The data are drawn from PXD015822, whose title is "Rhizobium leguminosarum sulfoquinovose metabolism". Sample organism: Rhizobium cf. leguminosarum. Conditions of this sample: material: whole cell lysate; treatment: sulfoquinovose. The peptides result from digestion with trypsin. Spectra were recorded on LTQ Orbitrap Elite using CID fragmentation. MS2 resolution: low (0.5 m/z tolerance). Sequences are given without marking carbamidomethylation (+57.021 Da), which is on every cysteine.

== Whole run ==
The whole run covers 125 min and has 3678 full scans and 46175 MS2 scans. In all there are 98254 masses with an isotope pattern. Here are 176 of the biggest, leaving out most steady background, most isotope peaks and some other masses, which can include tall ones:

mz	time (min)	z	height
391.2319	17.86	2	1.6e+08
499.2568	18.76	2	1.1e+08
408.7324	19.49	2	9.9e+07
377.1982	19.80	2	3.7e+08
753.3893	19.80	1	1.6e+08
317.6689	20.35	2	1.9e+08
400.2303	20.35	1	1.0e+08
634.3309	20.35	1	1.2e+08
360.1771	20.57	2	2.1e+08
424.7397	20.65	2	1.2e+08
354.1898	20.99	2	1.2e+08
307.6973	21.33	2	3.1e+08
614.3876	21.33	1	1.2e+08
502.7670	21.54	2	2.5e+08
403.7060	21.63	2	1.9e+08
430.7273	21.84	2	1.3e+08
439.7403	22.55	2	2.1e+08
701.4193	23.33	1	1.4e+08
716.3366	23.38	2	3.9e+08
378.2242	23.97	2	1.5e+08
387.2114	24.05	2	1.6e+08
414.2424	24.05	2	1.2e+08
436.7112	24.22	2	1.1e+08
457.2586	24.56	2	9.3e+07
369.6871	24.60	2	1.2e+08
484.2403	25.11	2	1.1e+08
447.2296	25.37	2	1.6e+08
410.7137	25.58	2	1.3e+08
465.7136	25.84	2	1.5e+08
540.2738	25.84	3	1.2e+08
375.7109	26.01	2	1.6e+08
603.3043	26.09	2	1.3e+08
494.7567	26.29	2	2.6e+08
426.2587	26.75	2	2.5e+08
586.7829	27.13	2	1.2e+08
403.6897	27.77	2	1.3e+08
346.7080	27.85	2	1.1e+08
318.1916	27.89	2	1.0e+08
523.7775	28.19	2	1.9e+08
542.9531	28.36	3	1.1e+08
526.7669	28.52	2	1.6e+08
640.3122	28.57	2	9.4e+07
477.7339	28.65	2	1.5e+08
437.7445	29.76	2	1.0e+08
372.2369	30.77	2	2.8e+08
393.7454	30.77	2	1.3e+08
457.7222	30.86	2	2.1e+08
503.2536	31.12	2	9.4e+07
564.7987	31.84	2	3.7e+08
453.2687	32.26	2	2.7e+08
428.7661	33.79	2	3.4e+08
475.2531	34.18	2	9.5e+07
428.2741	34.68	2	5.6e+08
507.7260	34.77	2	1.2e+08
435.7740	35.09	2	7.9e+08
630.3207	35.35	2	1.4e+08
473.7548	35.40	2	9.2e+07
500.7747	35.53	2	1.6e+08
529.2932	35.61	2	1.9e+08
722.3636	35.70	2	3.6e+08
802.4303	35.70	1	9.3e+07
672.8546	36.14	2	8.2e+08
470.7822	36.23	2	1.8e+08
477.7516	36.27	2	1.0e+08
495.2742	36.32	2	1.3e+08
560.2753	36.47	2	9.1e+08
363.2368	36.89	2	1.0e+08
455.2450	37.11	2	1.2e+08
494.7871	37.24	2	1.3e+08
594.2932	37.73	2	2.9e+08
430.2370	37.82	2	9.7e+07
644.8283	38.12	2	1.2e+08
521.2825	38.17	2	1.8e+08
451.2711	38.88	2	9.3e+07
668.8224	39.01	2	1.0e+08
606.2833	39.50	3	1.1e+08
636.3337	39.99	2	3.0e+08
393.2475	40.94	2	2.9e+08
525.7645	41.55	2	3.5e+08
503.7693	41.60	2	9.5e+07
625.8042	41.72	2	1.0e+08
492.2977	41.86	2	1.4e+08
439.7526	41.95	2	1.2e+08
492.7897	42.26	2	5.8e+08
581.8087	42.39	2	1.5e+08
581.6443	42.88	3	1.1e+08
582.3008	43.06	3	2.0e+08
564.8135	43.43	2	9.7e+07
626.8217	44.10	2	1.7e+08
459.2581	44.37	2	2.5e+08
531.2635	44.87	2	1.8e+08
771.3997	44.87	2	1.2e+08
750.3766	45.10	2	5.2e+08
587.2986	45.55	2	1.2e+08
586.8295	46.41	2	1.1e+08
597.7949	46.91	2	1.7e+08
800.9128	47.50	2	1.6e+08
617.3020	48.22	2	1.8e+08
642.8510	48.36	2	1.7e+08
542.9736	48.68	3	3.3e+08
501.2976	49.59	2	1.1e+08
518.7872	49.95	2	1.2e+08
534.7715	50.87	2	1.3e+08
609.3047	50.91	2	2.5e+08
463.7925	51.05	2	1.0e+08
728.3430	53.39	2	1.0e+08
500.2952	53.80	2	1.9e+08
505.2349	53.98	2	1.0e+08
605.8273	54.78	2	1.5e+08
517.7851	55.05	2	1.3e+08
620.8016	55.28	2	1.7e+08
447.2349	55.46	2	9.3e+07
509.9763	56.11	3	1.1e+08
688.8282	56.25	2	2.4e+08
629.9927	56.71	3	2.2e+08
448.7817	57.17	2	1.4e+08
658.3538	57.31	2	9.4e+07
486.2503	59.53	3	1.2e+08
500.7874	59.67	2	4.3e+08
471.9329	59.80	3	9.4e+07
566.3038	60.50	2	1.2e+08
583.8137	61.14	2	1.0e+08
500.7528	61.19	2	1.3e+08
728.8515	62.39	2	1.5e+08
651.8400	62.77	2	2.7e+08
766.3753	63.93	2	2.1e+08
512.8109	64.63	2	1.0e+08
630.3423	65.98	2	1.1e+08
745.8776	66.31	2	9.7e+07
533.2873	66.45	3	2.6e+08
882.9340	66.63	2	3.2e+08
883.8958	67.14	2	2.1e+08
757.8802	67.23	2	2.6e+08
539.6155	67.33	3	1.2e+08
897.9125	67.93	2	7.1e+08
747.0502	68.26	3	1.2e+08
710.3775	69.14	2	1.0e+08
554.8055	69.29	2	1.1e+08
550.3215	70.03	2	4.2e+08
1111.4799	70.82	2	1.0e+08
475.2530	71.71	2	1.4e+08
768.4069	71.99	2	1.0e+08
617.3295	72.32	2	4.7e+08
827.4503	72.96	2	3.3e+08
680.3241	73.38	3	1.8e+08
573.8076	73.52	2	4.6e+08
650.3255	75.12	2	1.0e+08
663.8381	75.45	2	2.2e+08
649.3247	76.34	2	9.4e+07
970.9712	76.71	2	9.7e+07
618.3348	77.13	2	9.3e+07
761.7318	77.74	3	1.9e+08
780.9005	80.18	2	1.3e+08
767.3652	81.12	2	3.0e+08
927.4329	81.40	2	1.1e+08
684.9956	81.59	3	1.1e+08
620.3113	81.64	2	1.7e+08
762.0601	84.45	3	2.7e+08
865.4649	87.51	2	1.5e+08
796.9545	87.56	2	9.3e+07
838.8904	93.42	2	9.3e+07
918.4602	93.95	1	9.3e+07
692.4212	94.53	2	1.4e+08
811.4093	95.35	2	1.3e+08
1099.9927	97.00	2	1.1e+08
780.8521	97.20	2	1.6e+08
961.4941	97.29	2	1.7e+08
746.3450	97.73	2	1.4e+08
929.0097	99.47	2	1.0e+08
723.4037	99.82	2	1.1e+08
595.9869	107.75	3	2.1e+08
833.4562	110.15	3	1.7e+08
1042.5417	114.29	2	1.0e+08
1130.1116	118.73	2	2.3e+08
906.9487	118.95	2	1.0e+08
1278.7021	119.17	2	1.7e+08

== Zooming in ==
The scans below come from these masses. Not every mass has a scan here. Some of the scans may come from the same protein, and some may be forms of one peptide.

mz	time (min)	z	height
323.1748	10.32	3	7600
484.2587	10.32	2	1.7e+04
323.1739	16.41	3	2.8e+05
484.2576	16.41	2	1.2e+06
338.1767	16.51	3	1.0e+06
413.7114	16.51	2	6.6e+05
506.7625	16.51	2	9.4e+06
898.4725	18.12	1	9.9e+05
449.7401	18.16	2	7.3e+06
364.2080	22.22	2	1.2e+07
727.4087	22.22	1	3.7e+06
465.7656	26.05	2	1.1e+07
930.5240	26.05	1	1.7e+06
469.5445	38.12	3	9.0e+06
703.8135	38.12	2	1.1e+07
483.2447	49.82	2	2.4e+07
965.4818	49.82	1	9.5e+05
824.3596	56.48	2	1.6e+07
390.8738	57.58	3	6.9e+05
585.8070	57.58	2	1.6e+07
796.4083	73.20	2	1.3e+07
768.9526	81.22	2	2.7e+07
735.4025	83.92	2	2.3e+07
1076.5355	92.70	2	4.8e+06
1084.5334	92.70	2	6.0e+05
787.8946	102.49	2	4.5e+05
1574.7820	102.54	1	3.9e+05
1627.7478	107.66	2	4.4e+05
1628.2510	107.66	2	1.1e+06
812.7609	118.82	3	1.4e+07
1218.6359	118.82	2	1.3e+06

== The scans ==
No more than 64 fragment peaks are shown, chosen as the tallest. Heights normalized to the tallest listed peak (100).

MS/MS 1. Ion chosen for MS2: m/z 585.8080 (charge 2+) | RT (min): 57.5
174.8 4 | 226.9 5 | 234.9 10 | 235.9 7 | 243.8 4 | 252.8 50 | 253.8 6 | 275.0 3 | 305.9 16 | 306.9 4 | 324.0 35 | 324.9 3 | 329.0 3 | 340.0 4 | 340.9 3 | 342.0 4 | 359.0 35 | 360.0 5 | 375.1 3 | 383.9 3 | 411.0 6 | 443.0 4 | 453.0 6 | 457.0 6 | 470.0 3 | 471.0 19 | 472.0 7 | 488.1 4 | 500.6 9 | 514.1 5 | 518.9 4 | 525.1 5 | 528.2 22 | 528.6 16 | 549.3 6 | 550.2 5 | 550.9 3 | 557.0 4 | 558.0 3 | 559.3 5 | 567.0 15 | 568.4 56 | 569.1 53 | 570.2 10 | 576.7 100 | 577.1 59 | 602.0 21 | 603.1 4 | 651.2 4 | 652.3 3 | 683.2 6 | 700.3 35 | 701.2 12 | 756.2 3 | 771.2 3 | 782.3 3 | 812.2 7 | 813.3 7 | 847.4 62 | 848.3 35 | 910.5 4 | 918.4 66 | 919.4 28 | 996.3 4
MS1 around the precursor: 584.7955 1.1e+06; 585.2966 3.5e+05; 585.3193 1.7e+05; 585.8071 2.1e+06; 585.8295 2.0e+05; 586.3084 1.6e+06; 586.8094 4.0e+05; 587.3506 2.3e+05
Putative IDs:
* DHAFMPIAIR: secure
Peak assignments:
  174.8 y1+
  234.9 b2-H2O+
  252.8 b2+
  305.9 b3-H2O+
  324.0 b3+
  342.0 y3-NH3+
  359.0 y3+
  360.0 y3+ M+1
  443.0 a4+
  453.0 b4-H2O+
  471.0 b4+
  528.2 y9++
  576.7 precursor-H2O++
  602.0 b5+
  603.1 b5+ M+1
  683.2 y6-NH3+
  700.3 y6+
  701.2 y6+ M+1
  812.2 b7+
  847.4 y7+
  848.3 y7+ M+1
  918.4 y8+
  919.4 y8+ M+1
  996.3 b9+

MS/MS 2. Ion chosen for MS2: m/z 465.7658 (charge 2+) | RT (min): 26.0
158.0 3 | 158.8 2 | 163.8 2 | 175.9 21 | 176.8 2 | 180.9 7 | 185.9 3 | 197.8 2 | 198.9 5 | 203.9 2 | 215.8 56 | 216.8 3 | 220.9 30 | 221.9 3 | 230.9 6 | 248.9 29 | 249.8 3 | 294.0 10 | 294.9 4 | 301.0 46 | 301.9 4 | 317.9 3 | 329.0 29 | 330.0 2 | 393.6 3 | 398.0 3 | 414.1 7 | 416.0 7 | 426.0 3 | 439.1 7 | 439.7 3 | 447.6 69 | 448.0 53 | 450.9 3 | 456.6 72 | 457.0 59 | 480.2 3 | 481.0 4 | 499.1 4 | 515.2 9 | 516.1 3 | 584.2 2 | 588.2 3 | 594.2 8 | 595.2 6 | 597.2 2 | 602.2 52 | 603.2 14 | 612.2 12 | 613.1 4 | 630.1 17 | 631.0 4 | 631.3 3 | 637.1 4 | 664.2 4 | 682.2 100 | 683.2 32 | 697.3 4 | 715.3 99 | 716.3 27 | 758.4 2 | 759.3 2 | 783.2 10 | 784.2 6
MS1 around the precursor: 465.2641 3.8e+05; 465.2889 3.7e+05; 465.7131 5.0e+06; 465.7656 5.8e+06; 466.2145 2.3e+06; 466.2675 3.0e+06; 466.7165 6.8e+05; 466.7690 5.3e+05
Putative IDs:
* SQLSTLPGK: secure
Peak assignments:
  198.9 b2-NH3+
  203.9 y2+
  215.8 b2+
  301.0 y3+ or a3+
  329.0 b3+
  398.0 b4-H2O+
  414.1 y4+
  416.0 b4+
  456.6 precursor-H2O++
  499.1 b5-H2O+
  515.2 y5+
  516.1 y5+ M+1
  584.2 y6-H2O+
  602.2 y6+
  603.2 y6+ M+1
  612.2 b6-H2O+
  630.1 b6+
  631.0 b6+ M+1
  697.3 y7-H2O+
  715.3 y7+
  716.3 y7+ M+1

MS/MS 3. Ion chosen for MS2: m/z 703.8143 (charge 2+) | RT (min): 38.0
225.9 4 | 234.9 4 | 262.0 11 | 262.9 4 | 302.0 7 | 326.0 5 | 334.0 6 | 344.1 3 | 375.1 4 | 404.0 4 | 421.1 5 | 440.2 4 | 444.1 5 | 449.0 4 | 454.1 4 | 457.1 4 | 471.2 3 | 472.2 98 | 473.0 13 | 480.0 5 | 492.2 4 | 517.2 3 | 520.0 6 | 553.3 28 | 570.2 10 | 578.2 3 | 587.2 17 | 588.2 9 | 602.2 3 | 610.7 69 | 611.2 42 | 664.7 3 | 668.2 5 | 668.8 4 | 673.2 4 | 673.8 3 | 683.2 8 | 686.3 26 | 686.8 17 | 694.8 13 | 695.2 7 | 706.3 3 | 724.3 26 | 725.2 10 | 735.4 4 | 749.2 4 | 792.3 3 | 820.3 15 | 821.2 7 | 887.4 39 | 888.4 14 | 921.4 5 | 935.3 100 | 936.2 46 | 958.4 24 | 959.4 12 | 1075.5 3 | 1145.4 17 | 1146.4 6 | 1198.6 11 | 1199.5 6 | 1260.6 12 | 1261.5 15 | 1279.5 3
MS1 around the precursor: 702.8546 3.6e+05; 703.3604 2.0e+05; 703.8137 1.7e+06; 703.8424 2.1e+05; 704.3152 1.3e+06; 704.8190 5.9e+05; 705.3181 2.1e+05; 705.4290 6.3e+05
Putative IDs:
* ADDFAYHDPIDK: secure
Peak assignments:
  262.0 y2+
  302.0 b3+
  375.1 y3+
  421.1 a4+
  444.1 y7++
  449.0 b4+
  454.1 y4-H2O+
  472.2 y4+
  473.0 y4+ M+1
  492.2 a5+
  520.0 b5+
  553.3 y9++
  570.2 y5-NH3+
  587.2 y5+
  588.2 y5+ M+1
  610.7 y10++
  668.2 y11++
  683.2 b6+
  694.8 precursor-H2O++
  706.3 y6-H2O+
  724.3 y6+
  725.2 y6+ M+1
  792.3 a7+
  820.3 b7+
  821.2 b7+ M+1
  887.4 y7+
  888.4 y7+ M+1
  935.3 b8+
  936.2 b8+ M+1
  958.4 y8+
  959.4 y8+ M+1
  1145.4 b10+
  1146.4 b10+ M+1
  1260.6 b11+

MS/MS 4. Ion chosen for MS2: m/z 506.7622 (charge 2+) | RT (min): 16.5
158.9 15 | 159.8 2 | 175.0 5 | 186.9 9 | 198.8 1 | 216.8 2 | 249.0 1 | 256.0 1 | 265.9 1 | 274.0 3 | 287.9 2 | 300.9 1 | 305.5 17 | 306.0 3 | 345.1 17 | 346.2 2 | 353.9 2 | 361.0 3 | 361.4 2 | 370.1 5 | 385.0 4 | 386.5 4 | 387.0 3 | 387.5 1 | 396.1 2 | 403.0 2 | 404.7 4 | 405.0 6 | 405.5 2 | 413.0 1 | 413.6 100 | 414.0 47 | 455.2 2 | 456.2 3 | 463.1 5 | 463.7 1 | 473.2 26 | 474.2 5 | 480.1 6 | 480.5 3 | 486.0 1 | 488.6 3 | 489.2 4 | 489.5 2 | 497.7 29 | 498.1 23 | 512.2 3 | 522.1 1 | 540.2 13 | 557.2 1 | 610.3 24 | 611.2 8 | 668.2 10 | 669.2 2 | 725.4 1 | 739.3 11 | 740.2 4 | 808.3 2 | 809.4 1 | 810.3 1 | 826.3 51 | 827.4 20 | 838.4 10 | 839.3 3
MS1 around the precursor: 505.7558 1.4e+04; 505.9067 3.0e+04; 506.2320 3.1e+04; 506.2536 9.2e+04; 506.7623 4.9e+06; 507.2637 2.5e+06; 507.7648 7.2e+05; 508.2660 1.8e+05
Putative IDs:
* SVSEHQGIR: secure
Peak assignments:
  158.9 a2+
  175.0 y1+
  186.9 b2+
  274.0 b3+
  305.5 y5++
  345.1 y3+
  370.1 y6++
  385.0 b4-H2O+
  403.0 b4+
  413.6 y7++
  456.2 y4-NH3+
  473.2 y4+
  474.2 y4+ M+1
  497.7 precursor-H2O++
  512.2 a5+
  540.2 b5+
  610.3 y5+
  611.2 y5+ M+1
  668.2 b6+
  669.2 b6+ M+1
  739.3 y6+
  740.2 y6+ M+1
  808.3 y7-H2O+
  826.3 y7+
  827.4 y7+ M+1
  838.4 b8+
  839.3 b8+ M+1

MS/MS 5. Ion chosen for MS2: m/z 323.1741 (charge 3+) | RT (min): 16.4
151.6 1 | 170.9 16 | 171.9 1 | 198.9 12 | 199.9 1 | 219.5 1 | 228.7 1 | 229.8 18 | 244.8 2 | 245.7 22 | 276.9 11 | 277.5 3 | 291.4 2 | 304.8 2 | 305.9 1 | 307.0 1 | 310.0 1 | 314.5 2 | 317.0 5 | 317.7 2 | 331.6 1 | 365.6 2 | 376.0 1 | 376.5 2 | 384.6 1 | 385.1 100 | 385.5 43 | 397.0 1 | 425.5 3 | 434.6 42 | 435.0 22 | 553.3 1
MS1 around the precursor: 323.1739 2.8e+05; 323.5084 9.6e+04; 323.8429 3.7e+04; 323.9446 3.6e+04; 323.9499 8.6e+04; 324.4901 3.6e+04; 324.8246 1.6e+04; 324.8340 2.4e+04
Putative IDs:
* VVSEDKYK: secure
Peak assignments:
  198.9 b2+ or b4-H2O++
  276.9 y4++
  385.1 y6++
  434.6 y7++

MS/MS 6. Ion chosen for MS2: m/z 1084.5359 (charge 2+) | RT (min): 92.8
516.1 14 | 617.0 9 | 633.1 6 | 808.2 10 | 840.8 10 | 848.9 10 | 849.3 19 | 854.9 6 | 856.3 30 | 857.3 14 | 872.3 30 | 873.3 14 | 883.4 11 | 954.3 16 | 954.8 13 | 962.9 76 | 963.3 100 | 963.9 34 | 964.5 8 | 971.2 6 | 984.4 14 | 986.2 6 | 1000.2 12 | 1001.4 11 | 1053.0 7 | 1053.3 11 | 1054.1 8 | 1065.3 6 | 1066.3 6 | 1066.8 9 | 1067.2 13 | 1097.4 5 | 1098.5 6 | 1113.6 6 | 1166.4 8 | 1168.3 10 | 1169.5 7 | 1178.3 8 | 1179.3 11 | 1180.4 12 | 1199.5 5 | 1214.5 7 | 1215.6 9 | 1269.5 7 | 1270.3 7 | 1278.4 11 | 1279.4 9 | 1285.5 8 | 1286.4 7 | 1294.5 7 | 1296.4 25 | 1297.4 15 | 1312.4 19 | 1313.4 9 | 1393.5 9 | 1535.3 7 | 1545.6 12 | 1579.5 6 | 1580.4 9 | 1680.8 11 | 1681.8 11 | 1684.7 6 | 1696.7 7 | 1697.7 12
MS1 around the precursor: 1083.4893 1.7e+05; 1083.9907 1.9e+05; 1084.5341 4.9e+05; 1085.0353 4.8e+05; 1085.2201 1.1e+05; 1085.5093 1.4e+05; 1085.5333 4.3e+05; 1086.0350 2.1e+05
Putative IDs:
* DQPMPWQATLQPAATPIM(ox)R: probable
* DQPM(ox)PWQATLQPAATPIMR: outside chance
Same sequence; the site is what is uncertain.
Peak assignments, assuming the first:
  633.1 y5+
  848.9 y15++
  872.3 y8+
  873.3 y8+ M+1
  883.4 b7+
  954.3 b8+
  963.3 y17++
  1000.2 y9+
  1113.6 y10+
  1168.3 b10+
  1214.5 y11+
  1278.4 b11-H2O+
  1279.4 b11-H2O+ M+1
  1285.5 y12+
  1286.4 y12+ M+1
  1296.4 b11+
  1297.4 b11+ M+1
  1393.5 b12+
  1696.7 y15+

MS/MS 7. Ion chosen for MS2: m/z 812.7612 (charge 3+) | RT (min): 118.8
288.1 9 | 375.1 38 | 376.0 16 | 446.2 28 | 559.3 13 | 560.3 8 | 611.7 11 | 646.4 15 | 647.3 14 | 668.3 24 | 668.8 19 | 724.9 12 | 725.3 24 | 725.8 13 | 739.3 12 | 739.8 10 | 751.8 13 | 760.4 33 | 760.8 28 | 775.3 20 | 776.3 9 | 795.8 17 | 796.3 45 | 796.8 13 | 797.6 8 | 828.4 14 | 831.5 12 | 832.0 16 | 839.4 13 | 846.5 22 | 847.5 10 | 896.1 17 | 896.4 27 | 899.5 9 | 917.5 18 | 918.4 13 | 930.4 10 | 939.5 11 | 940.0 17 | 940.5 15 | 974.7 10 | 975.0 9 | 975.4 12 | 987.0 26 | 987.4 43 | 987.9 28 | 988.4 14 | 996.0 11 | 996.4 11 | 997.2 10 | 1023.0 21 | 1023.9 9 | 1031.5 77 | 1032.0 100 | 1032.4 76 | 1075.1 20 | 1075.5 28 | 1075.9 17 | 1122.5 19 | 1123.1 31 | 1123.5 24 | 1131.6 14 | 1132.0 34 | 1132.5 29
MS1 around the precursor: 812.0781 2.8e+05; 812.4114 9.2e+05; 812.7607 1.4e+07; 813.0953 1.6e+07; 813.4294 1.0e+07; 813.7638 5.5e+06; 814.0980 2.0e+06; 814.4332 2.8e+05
Putative IDs:
* HNIETQEALADLIAAAESIASIR: secure
Peak assignments:
  288.1 y2+
  375.1 y3+
  446.2 y4+
  559.3 y5+
  611.7 b11++
  646.4 y6+
  668.3 b12++
  724.9 b13++
  760.4 b14++
  775.3 y7+
  776.3 y7+ M+1
  796.3 b15++
  828.4 y8-H2O+
  831.5 b16++
  846.5 y8+
  847.5 y8+ M+1
  896.1 b17++
  899.5 y9-H2O+
  917.5 y9+
  918.4 y9+ M+1
  939.5 b18++
  987.4 b19-H2O++ or b19-NH3++
  996.0 b19++
  1032.0 b20++
  1075.1 b21++
  1132.0 b22++

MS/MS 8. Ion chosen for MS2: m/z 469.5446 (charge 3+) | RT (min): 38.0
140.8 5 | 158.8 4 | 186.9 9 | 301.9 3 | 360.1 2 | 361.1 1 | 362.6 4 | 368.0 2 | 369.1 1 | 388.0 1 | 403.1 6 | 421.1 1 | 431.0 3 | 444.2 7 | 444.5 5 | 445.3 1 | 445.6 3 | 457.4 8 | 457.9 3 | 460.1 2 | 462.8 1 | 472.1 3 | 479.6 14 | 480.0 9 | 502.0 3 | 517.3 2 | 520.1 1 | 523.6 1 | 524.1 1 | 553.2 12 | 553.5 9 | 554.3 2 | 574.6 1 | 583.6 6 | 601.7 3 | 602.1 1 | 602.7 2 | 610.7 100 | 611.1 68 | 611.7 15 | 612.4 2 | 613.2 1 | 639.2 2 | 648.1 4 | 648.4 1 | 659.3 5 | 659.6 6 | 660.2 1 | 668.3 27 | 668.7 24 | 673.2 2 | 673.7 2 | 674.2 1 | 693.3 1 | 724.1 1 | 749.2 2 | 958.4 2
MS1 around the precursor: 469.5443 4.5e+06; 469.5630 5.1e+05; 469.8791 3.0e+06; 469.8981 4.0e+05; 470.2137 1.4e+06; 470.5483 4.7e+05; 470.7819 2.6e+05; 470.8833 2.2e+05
The same neutral mass as scan 3, at another charge and at about the same time. The peaks in common include that scan's b3+, y4+, y7++, y9++, y10++ and y11++.
Putative IDs:
* ADDFAYHDPIDK: secure
Peak assignments:
  186.9 b2+
  301.9 b3+
  362.6 y6++
  431.0 b4-H2O+
  444.2 y7++
  472.1 y4+
  479.6 y8++
  553.2 y9++
  610.7 y10++
  659.3 y11-H2O++
  668.3 y11++

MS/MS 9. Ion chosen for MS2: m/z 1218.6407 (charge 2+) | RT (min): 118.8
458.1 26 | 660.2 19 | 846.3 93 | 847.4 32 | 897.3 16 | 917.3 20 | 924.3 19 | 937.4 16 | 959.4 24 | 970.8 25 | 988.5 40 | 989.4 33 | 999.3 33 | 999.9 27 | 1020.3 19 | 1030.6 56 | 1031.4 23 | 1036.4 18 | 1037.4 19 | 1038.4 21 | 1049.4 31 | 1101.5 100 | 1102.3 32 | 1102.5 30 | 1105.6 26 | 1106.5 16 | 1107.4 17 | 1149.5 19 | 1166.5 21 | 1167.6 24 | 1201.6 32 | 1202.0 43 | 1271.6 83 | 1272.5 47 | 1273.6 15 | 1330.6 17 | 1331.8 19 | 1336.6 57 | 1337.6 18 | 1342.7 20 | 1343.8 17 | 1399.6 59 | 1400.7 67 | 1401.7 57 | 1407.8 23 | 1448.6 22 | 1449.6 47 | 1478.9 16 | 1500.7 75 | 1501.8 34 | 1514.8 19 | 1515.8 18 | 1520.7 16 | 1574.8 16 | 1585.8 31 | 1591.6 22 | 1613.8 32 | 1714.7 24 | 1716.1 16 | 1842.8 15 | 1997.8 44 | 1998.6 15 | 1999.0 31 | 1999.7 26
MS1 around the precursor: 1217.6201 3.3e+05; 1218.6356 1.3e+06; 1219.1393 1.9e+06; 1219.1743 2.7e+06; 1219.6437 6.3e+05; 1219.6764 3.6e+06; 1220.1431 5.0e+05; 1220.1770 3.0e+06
Putative IDs:
* HNIETQEALADLIAAAESIASIR: probable
Peak assignments:
  846.3 y8+
  847.4 y8+ M+1
  917.3 y9+
  988.5 y10+
  1036.4 b9+
  1101.5 y11+
  1107.4 b10+
  1400.7 y14+
  1401.7 y14+ M+1
  1448.6 b13+

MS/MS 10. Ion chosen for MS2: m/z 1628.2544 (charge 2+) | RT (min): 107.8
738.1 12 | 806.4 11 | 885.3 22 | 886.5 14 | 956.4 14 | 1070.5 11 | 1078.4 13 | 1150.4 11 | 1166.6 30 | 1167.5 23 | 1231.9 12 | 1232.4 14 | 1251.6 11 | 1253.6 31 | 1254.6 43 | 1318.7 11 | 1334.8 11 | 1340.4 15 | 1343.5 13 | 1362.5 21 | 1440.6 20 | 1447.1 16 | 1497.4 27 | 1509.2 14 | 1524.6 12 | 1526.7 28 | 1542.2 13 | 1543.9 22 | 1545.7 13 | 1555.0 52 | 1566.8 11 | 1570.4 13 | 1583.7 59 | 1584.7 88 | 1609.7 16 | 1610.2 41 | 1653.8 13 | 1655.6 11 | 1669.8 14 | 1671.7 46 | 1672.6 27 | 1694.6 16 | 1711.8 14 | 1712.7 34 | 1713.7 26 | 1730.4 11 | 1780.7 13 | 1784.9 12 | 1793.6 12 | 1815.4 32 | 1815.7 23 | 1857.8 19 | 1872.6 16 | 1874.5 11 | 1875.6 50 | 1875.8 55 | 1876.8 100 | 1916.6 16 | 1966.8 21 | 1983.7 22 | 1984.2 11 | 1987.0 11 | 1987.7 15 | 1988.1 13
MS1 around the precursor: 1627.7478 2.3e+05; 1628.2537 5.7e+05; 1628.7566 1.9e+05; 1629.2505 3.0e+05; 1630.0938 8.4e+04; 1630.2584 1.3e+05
Putative IDs:
* ATATQWQWNYEYEGSGESPLAFDSYLLK with an M+1 precursor: probable
Peak assignments:
  885.3 y7+
  956.4 y8+
  1070.5 b9-NH3+
  1166.6 y10+
  1167.5 y10+ M+1
  1232.4 b10-H2O+
  1253.6 y11+
  1362.5 b11-NH3+
  1524.6 b12-H2O+
  1526.7 y14+
  1583.7 y15+
  1671.7 b13+
  1672.6 b13+ M+1
  1712.7 y16+
  1713.7 y16+ M+1
  1815.7 b15+
  1857.8 y17-H2O+
  1872.6 b16+
  1875.8 y17+
  1983.7 b17-H2O+

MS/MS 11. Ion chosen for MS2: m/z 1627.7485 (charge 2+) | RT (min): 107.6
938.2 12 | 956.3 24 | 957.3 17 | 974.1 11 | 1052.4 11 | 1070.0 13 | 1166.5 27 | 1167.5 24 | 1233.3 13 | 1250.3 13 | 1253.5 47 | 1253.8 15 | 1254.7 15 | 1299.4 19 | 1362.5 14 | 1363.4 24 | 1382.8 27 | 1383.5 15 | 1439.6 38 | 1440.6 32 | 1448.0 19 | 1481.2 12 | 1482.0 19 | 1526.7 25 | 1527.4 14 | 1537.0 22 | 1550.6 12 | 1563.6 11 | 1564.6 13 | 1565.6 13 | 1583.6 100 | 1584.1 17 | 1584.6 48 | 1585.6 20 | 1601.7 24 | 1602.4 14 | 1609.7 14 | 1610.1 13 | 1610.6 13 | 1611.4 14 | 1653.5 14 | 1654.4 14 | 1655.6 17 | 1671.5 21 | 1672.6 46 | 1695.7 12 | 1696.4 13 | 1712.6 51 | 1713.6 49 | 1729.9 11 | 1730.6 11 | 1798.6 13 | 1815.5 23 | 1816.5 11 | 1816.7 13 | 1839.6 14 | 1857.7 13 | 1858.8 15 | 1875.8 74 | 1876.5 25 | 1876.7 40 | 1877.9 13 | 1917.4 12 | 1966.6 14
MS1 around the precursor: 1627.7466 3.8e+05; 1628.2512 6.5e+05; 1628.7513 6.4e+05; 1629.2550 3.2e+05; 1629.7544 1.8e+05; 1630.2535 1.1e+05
Putative IDs:
* ATATQWQWNYEYEGSGESPLAFDSYLLK: probable
Peak assignments:
  938.2 y17++ or y8-H2O+
  956.3 y8+ or b8-NH3+
  1052.4 y9-NH3+
  1166.5 y10+
  1167.5 y10+ M+1
  1233.3 b10-NH3+
  1250.3 b10+
  1253.5 y11+
  1362.5 b11-NH3+
  1439.6 y13+
  1440.6 y13+ M+1
  1526.7 y14+
  1583.6 y15+
  1653.5 b13-H2O+
  1671.5 b13+
  1695.7 y16-NH3+
  1712.6 y16+
  1713.6 y16+ M+1
  1798.6 b15-NH3+
  1815.5 b15+
  1816.5 b15+ M+1
  1857.7 y17-H2O+
  1858.8 y17-H2O+ M+1
  1875.8 y17+

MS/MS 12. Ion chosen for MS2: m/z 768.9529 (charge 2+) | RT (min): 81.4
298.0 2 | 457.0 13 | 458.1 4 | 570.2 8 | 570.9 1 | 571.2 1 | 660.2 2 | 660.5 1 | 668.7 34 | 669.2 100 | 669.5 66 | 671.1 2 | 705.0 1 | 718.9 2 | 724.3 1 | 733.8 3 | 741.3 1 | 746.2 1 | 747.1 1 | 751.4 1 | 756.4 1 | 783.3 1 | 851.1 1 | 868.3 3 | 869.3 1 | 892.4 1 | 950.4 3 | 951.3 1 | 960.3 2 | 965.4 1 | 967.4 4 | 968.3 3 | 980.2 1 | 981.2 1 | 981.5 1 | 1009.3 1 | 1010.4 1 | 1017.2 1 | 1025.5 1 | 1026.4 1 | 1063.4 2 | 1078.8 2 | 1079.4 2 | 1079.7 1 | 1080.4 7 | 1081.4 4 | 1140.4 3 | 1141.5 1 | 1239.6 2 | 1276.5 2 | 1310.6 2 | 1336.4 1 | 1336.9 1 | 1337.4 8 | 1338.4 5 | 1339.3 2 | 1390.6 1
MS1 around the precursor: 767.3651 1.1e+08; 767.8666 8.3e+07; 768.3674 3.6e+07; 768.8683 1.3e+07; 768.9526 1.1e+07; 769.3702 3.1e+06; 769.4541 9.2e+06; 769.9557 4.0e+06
Putative IDs:
* LLAVDNELVLPVNK: secure
Peak assignments:
  457.0 y4+
  458.1 y4+ M+1
  570.2 y5+
  669.2 y6+
  868.3 b8+
  869.3 b8+ M+1
  950.4 b9-NH3+
  951.3 b9-NH3+ M+1
  967.4 b9+
  968.3 b9+ M+1
  1063.4 b10-NH3+
  1080.4 b10+
  1081.4 b10+ M+1
  1140.4 y10+
  1141.5 y10+ M+1
  1239.6 y11+
  1276.5 b12+
  1310.6 y12+

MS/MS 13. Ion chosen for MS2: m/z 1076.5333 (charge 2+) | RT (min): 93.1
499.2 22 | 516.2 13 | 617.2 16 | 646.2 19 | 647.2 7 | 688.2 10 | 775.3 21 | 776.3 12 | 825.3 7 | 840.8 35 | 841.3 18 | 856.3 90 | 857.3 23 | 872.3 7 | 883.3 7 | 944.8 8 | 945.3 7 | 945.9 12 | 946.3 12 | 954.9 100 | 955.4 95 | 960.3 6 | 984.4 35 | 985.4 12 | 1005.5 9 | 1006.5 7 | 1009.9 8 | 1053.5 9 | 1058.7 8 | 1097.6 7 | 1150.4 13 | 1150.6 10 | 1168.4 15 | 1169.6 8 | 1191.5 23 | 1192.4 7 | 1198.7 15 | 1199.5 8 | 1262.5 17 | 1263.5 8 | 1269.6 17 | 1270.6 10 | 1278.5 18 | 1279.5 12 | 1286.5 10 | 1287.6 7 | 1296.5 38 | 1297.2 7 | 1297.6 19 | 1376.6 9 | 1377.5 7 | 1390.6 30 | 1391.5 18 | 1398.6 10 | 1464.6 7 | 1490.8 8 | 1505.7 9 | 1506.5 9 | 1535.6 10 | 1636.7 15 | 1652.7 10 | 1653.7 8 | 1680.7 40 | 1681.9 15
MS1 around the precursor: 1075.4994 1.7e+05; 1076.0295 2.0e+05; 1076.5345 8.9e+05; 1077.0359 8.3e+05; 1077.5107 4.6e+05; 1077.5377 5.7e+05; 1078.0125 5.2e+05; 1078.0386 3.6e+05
Against scan 6, this peptide measures about 16.01 Da lighter. Shared peaks include scan 6's b7+, b10+ and b11+. Shifted by that mass: that scan's y5+ to 617.2, y8+ to 856.3, y9+ to 984.4, y10+ to 1097.6, y11+ to 1198.7.
Putative IDs:
* DQPMPWQATLQPAATPIMR: secure
Peak assignments:
  499.2 y4-NH3+
  516.2 y4+
  617.2 y5+
  688.2 y6+
  840.8 y15++
  856.3 y8+
  857.3 y8+ M+1
  883.3 b7+
  945.9 y17-H2O++
  954.9 y17++
  984.4 y9+
  985.4 y9+ M+1
  1009.9 y18-H2O++
  1097.6 y10+
  1150.4 b10-H2O+
  1168.4 b10+
  1169.6 b10+ M+1
  1198.7 y11+
  1199.5 y11+ M+1
  1269.6 y12+
  1270.6 y12+ M+1
  1278.5 b11-H2O+
  1279.5 b11-H2O+ M+1
  1296.5 b11+
  1376.6 b12-NH3+
  1377.5 b12-NH3+ M+1
  1464.6 b13+
  1535.6 b14+
  1636.7 b15+
  1680.7 y15+
  1681.9 y15+ M+1

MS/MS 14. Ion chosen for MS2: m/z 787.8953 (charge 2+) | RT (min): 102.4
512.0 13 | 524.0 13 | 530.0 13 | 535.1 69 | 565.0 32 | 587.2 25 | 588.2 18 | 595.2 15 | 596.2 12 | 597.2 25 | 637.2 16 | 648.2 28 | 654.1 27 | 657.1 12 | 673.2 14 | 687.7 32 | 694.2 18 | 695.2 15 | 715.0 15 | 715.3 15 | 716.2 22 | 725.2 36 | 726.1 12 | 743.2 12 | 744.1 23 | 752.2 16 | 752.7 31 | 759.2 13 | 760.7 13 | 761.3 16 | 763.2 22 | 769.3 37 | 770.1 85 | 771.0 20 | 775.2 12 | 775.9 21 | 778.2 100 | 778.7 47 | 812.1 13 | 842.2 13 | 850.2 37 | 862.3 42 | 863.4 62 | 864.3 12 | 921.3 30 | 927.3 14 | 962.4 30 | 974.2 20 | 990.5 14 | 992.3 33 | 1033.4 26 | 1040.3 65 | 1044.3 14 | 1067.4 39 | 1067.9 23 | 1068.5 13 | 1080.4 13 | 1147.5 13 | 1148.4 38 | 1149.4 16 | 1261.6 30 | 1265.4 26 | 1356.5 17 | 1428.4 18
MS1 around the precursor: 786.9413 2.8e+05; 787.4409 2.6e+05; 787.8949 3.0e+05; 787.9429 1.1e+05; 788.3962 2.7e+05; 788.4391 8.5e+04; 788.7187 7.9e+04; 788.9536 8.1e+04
Putative IDs:
* (pyro)-QWLTAAASDLPGAYK: secure
Peak assignments:
  512.0 b4+
  535.1 y5+
  565.0 b5-H2O+
  637.2 b6-NH3+
  648.2 y6+
  654.1 b6+
  725.2 b7+
  726.1 b7+ M+1
  763.2 y7+
  778.7 precursor-H2O++
  812.1 b8+
  850.2 y8+
  921.3 y9+
  927.3 b9+
  992.3 y10+
  1040.3 b10+
  1265.4 b13+
  1428.4 b14+

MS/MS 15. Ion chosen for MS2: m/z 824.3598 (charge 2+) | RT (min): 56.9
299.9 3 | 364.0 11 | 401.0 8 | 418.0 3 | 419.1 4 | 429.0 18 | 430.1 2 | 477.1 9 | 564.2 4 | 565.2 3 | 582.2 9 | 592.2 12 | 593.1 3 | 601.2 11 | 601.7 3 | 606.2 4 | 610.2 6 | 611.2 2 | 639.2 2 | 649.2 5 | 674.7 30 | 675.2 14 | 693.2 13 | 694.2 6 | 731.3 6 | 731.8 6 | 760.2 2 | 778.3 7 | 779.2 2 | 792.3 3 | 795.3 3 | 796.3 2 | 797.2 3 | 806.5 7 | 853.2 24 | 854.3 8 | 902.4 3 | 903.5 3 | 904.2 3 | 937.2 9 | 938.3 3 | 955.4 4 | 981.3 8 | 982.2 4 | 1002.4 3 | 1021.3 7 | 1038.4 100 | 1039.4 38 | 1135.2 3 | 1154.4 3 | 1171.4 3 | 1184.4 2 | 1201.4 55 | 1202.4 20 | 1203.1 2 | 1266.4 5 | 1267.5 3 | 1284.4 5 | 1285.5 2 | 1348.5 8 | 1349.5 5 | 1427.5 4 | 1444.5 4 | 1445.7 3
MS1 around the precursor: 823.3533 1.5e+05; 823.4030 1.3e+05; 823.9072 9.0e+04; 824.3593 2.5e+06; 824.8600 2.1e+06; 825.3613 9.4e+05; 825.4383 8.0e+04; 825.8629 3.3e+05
Putative IDs:
* EGLFYGQCSELCGK: secure
Peak assignments:
  299.9 b3+
  364.0 y3+
  419.1 a4+
  429.0 b4-H2O+
  477.1 y4+
  582.2 a5+
  592.2 b5-H2O+
  593.1 b5-H2O+ M+1
  601.2 y10++
  606.2 y5+
  610.2 b5+
  611.2 b5+ M+1
  639.2 a6+
  649.2 b6-H2O+
  674.7 y11++
  693.2 y6+
  694.2 y6+ M+1
  731.3 y12++
  778.3 b7-NH3+
  779.2 b7-NH3+ M+1
  795.3 b7+
  796.3 b7+ M+1
  853.2 y7+
  854.3 y7+ M+1
  937.2 b8-H2O+
  955.4 b8+
  981.3 y8+
  982.2 y8+ M+1
  1021.3 y9-NH3+
  1038.4 y9+
  1039.4 y9+ M+1
  1154.4 b10-NH3+
  1171.4 b10+
  1184.4 y10-NH3+
  1201.4 y10+
  1202.4 y10+ M+1
  1266.4 b11-H2O+
  1284.4 b11+
  1285.5 b11+ M+1
  1348.5 y11+
  1349.5 y11+ M+1
  1427.5 b12-NH3+
  1444.5 b12+

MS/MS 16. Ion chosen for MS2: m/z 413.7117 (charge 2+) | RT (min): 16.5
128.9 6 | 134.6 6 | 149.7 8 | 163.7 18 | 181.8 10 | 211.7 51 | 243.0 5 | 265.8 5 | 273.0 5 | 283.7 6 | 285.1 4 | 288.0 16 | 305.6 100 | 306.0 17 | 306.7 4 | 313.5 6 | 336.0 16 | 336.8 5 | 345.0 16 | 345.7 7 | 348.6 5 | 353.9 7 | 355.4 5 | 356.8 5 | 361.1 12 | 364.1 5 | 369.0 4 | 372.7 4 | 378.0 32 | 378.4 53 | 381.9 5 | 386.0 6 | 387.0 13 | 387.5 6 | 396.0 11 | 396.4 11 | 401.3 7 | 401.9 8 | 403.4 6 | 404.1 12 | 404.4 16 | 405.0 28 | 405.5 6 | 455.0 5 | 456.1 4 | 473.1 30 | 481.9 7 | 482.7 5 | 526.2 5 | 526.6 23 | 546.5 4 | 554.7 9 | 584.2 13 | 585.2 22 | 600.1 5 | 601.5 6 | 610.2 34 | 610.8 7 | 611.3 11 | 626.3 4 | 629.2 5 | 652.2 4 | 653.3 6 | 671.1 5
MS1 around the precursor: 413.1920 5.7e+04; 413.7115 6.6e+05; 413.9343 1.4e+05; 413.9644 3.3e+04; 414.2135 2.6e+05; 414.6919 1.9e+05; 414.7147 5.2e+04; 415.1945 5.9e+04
Against scan 4, this peptide measures about 186.10 Da lighter. The two peak together, so the shorter may have broken off the longer in the ion source. Recurring here: scan 4's y3+, y4+, y5+ and y5++. Shifted by that mass: scan 4's b5+ to 353.9 (b3+ here), b6+ to 481.9 (b4+ here), b8+ to 652.2 (b6+ here).
Putative IDs:
* SEHQGIR: probable
Peak assignments:
  288.0 y2+
  305.6 y5++
  336.0 b3-H2O+
  345.0 y3+
  353.9 b3+
  404.4 precursor-H2O++
  473.1 y4+
  481.9 b4+
  610.2 y5+
  652.2 b6+

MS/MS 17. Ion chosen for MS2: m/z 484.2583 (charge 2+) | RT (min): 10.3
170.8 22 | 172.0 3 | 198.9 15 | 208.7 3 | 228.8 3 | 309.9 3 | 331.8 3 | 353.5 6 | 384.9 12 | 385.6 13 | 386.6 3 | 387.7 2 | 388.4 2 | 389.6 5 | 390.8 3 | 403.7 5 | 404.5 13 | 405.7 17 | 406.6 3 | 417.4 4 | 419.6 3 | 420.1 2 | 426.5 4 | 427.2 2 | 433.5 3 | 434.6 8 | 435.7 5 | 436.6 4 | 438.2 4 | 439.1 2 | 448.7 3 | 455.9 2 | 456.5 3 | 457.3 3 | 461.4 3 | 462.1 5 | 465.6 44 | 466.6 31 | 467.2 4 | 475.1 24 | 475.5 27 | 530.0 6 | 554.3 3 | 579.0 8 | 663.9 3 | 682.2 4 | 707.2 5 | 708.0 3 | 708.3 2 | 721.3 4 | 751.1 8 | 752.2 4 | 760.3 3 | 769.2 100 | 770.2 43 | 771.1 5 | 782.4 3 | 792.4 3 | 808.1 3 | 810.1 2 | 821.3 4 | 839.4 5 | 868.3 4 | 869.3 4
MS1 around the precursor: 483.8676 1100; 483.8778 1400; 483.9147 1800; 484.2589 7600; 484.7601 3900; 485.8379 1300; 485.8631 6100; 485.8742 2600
Putative IDs:
* VVSEDKYK: secure
Peak assignments:
  170.8 a2+
  198.9 b2+
  385.6 y6++
  438.2 y3+
  475.1 precursor-H2O++
  530.0 b5+
  682.2 y5+
  769.2 y6+
  770.2 y6+ M+1
  821.3 b7+
  868.3 y7+

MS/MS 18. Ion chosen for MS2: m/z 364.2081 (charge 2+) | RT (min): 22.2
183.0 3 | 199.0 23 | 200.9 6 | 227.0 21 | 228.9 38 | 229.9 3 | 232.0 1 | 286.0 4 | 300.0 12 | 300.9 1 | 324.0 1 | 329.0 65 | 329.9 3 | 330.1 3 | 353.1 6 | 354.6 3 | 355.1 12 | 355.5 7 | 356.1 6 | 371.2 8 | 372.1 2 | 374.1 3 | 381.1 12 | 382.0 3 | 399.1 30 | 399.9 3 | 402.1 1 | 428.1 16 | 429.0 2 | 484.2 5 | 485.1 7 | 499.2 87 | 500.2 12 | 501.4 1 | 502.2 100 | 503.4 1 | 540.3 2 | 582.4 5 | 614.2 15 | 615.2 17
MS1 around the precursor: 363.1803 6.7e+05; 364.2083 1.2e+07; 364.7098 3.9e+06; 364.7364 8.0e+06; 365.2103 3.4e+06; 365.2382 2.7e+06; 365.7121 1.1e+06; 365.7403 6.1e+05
Putative IDs:
* IDAVPGR: secure
Peak assignments:
  200.9 a2+
  228.9 b2+
  232.0 y2+
  300.0 b3+
  329.0 y3+
  355.1 precursor-H2O++
  381.1 b4-H2O+
  382.0 b4-H2O+ M+1
  399.1 b4+
  399.9 b4+ M+1
  428.1 y4+
  429.0 y4+ M+1
  499.2 y5+
  500.2 y5+ M+1
  614.2 y6+

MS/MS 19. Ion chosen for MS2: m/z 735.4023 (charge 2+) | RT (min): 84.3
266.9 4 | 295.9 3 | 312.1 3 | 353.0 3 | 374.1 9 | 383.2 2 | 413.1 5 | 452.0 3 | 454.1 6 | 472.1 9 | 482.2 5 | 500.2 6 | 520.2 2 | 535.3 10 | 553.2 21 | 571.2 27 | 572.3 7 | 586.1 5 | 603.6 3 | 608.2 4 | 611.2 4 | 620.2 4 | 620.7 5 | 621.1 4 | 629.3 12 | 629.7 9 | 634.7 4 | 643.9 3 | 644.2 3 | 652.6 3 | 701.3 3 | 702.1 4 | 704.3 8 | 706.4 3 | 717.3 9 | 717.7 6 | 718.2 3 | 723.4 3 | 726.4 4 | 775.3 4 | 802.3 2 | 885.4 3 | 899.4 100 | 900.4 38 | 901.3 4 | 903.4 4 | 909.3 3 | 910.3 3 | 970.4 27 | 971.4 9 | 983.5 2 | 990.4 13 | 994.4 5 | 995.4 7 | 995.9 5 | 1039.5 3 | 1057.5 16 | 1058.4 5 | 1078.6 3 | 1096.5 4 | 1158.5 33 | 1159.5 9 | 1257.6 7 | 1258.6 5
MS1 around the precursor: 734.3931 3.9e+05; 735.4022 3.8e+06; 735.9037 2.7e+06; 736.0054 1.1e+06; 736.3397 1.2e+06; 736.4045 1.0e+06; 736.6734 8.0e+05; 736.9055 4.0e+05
Putative IDs:
* VLVTSAPTDVIHAF: secure
Peak assignments:
  312.1 b3+
  374.1 y3+
  413.1 b4+
  472.1 a5+
  482.2 b5-H2O+
  500.2 b5+
  553.2 b6-H2O+
  571.2 b6+
  572.3 b6+ M+1
  586.1 y5+
  629.3 y12++
  701.3 y6+
  726.4 precursor-H2O++
  802.3 y7+
  899.4 y8+
  900.4 y8+ M+1
  970.4 y9+
  971.4 y9+ M+1
  983.5 b10+
  1039.5 y10-H2O+
  1057.5 y10+
  1058.4 y10+ M+1
  1078.6 b11-H2O+
  1096.5 b11+
  1158.5 y11+
  1159.5 y11+ M+1
  1257.6 y12+
  1258.6 y12+ M+1

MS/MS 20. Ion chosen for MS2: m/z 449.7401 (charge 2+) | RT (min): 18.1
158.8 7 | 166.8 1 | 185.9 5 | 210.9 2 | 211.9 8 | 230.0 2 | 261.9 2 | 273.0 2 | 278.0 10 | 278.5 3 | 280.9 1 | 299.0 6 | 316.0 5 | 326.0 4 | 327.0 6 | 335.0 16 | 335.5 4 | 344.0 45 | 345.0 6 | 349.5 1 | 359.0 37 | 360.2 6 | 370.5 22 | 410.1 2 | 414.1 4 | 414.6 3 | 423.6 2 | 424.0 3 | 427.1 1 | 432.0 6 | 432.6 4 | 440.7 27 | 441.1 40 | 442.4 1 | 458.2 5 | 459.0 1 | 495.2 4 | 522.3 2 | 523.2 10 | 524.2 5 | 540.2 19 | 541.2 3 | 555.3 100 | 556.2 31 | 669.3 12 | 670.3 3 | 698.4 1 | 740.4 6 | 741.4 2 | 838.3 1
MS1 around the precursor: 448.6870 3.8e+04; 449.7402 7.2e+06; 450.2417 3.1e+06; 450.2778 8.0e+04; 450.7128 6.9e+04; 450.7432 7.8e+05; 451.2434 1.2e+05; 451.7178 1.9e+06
Putative IDs:
* ASANPVPSR: secure
Peak assignments:
  278.0 y5++
  326.0 b4-H2O+
  327.0 b4-NH3+
  335.0 y6++
  344.0 b4+
  359.0 y3+
  360.2 y3+ M+1
  370.5 y7++
  424.0 b5-NH3+
  440.7 precursor-H2O++
  458.2 y4+
  459.0 y4+ M+1
  523.2 b6-NH3+
  524.2 b6-NH3+ M+1
  540.2 b6+
  541.2 b6+ M+1
  555.3 y5+
  556.2 y5+ M+1
  669.3 y6+
  670.3 y6+ M+1
  740.4 y7+
  741.4 y7+ M+1

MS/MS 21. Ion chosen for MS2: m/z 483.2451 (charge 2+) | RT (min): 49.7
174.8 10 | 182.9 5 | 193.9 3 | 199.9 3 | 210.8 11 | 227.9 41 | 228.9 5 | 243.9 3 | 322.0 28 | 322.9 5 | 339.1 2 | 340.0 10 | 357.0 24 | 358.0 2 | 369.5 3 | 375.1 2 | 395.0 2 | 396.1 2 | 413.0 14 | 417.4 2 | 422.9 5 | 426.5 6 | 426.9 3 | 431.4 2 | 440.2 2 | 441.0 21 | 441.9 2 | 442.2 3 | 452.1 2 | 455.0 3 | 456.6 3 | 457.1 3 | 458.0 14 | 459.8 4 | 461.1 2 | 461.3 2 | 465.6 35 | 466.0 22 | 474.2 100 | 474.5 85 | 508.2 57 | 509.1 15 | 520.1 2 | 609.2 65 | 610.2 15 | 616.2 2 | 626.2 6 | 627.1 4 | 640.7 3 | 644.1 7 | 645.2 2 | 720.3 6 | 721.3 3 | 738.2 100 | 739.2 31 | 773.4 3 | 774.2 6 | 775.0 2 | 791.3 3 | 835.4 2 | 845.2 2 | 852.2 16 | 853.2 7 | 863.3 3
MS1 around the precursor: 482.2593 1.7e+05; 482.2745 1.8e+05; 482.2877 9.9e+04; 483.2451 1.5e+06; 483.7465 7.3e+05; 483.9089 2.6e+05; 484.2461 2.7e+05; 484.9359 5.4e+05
Putative IDs:
* LNETWFR: secure
Peak assignments:
  174.8 y1+
  210.8 b2-NH3+
  227.9 b2+
  322.0 y2+
  340.0 b3-NH3+
  357.0 b3+
  358.0 b3+ M+1
  369.5 y5++
  426.5 y6++
  441.0 b4-NH3+
  441.9 b4-NH3+ M+1
  458.0 b4+
  474.2 precursor-H2O++
  508.2 y3+
  509.1 y3+ M+1
  609.2 y4+
  610.2 y4+ M+1
  616.2 a5+
  626.2 b5-H2O+
  644.1 b5+
  645.2 b5+ M+1
  720.3 y5-H2O+
  738.2 y5+
  739.2 y5+ M+1
  774.2 b6-NH3+
  775.0 b6-NH3+ M+1
  791.3 b6+
  852.2 y6+
  853.2 y6+ M+1

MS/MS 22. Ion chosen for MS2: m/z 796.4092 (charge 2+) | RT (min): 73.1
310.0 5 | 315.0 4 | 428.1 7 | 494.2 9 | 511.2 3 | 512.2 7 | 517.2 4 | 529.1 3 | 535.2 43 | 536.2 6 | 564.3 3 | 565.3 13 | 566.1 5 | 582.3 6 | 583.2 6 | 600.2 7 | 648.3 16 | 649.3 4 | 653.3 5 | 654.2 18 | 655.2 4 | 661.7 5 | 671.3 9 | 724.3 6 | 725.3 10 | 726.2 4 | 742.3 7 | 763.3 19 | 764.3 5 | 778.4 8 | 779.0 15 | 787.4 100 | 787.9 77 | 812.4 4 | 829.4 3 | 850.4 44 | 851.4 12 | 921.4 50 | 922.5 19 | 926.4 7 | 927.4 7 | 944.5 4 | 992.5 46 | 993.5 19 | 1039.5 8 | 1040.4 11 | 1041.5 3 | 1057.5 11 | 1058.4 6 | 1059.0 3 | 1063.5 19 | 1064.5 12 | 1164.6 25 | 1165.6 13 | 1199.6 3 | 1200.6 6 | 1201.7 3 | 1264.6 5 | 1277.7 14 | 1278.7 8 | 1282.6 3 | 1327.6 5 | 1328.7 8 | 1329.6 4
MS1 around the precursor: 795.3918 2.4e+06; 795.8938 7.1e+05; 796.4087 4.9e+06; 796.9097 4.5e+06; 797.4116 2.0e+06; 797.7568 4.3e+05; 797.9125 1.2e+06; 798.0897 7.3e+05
Against scan 14, the neutral mass is about 17.03 Da heavier. The peaks in common include scan 14's y5+, y6+, y7+, y8+, y9+ and y10+. Moved by the same mass: that scan's b4+ to 529.1, b6+ to 671.3, b7+ to 742.3, b8+ to 829.4, b9+ to 944.5.
Putative IDs:
* QWLTAAASDLPGAYK: secure
Peak assignments:
  310.0 y2+
  315.0 b2+
  428.1 b3+
  511.2 b4-H2O+
  512.2 b4-NH3+
  517.2 y5-H2O+
  529.1 b4+
  535.2 y5+
  536.2 y5+ M+1
  582.3 b5-H2O+
  600.2 b5+
  648.3 y6+
  649.3 y6+ M+1
  653.3 b6-H2O+
  654.2 b6-NH3+
  655.2 b6-NH3+ M+1
  671.3 b6+
  724.3 b7-H2O+
  725.3 b7-NH3+
  726.2 b7-NH3+ M+1
  742.3 b7+
  763.3 y7+
  764.3 y7+ M+1
  787.4 precursor-H2O++
  812.4 b8-NH3+
  829.4 b8+
  850.4 y8+
  851.4 y8+ M+1
  921.4 y9+
  922.5 y9+ M+1
  926.4 b9-H2O+
  944.5 b9+
  992.5 y10+
  993.5 y10+ M+1
  1039.5 b10-H2O+
  1040.4 b10-NH3+
  1041.5 b10-NH3+ M+1
  1057.5 b10+
  1058.4 b10+ M+1
  1063.5 y11+
  1064.5 y11+ M+1
  1164.6 y12+
  1165.6 y12+ M+1
  1264.6 b13-H2O+
  1277.7 y13+
  1278.7 y13+ M+1
  1282.6 b13+

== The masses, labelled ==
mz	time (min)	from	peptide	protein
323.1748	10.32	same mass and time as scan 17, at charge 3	VVSEDKYK	Cytochrome c oxidase subunit 2 (A0A179BNF7)
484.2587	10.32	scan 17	VVSEDKYK	Cytochrome c oxidase subunit 2 (A0A179BNF7)
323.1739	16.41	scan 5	VVSEDKYK	Cytochrome c oxidase subunit 2 (A0A179BNF7)
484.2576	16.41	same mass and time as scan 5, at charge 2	VVSEDKYK	Cytochrome c oxidase subunit 2 (A0A179BNF7)
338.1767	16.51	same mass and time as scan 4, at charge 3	SVSEHQGIR	pgm
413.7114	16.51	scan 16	SEHQGIR	pgm
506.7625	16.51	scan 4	SVSEHQGIR	pgm
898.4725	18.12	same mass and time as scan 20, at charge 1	ASANPVPSR	Cytochrome c oxidase subunit 2 (A0A179BNF7)
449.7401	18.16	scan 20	ASANPVPSR	Cytochrome c oxidase subunit 2 (A0A179BNF7)
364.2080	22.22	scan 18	IDAVPGR	Cytochrome c oxidase subunit 2 (A0A179BNF7)
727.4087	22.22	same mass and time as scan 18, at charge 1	IDAVPGR	Cytochrome c oxidase subunit 2 (A0A179BNF7)
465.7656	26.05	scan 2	SQLSTLPGK	pgm
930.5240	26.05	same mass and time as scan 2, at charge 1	SQLSTLPGK	pgm
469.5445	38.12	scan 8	ADDFAYHDPIDK	pgm
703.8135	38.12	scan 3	ADDFAYHDPIDK	pgm
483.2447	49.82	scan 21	LNETWFR	Cytochrome c oxidase subunit 2 (A0A179BNF7)
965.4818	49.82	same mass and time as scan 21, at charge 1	LNETWFR	Cytochrome c oxidase subunit 2 (A0A179BNF7)
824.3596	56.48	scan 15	EGLFYGQCSELCGK	Cytochrome c oxidase subunit 2 (A0A179BNF7)
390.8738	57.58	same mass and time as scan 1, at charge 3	DHAFMPIAIR	Cytochrome c oxidase subunit 2 (A0A179BNF7)
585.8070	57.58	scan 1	DHAFMPIAIR	Cytochrome c oxidase subunit 2 (A0A179BNF7)
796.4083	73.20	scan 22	QWLTAAASDLPGAYK	Cytochrome c oxidase subunit 2 (A0A179BNF7)
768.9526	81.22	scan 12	LLAVDNELVLPVNK	Cytochrome c oxidase subunit 2 (A0A179BNF7)
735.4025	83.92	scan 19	VLVTSAPTDVIHAF	Cytochrome c oxidase subunit 2 (A0A179BNF7)
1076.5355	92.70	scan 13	DQPMPWQATLQPAATPIMR	Cytochrome c oxidase subunit 2 (A0A179BNF7)
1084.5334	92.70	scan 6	DQPMPWQATLQPAATPIM(ox)R (site uncertain)	Cytochrome c oxidase subunit 2 (A0A179BNF7)
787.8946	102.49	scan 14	(pyro)-QWLTAAASDLPGAYK	Cytochrome c oxidase subunit 2 (A0A179BNF7)
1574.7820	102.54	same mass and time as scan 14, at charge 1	(pyro)-QWLTAAASDLPGAYK	Cytochrome c oxidase subunit 2 (A0A179BNF7)
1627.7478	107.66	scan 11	ATATQWQWNYEYEGSGESPLAFDSYLLK	Cytochrome c oxidase subunit 2 (A0A179BNF7)
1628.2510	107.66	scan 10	ATATQWQWNYEYEGSGESPLAFDSYLLK with an M+1 precursor	Cytochrome c oxidase subunit 2 (A0A179BNF7)
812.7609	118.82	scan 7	HNIETQEALADLIAAAESIASIR	pgm
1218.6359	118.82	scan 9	HNIETQEALADLIAAAESIASIR	pgm

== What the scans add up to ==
- Scans 1, 5, 6, 10, 11, 12, 13, 14, 15, 17, 18, 19, 20, 21 and 22: 11 peptides of Cytochrome c oxidase subunit 2 (A4U53_25985, A0A179BNF7, Rhizobium leguminosarum). These scans cover residues 23-41, 74-82, 128-155, 173-186, 190-203, 212-225 and 229-275 of its 294 residues.
- Scans 2, 3, 4, 7, 8, 9 and 16: 5 peptides of phosphoglucomutase (alpha-D-glucose-1,6-bisphosphate-dependent) (pgm, A0A2Z4YH63, Rhizobium leguminosarum). These scans cover residues 434-442, 452-472 and 509-531 of its 543 residues.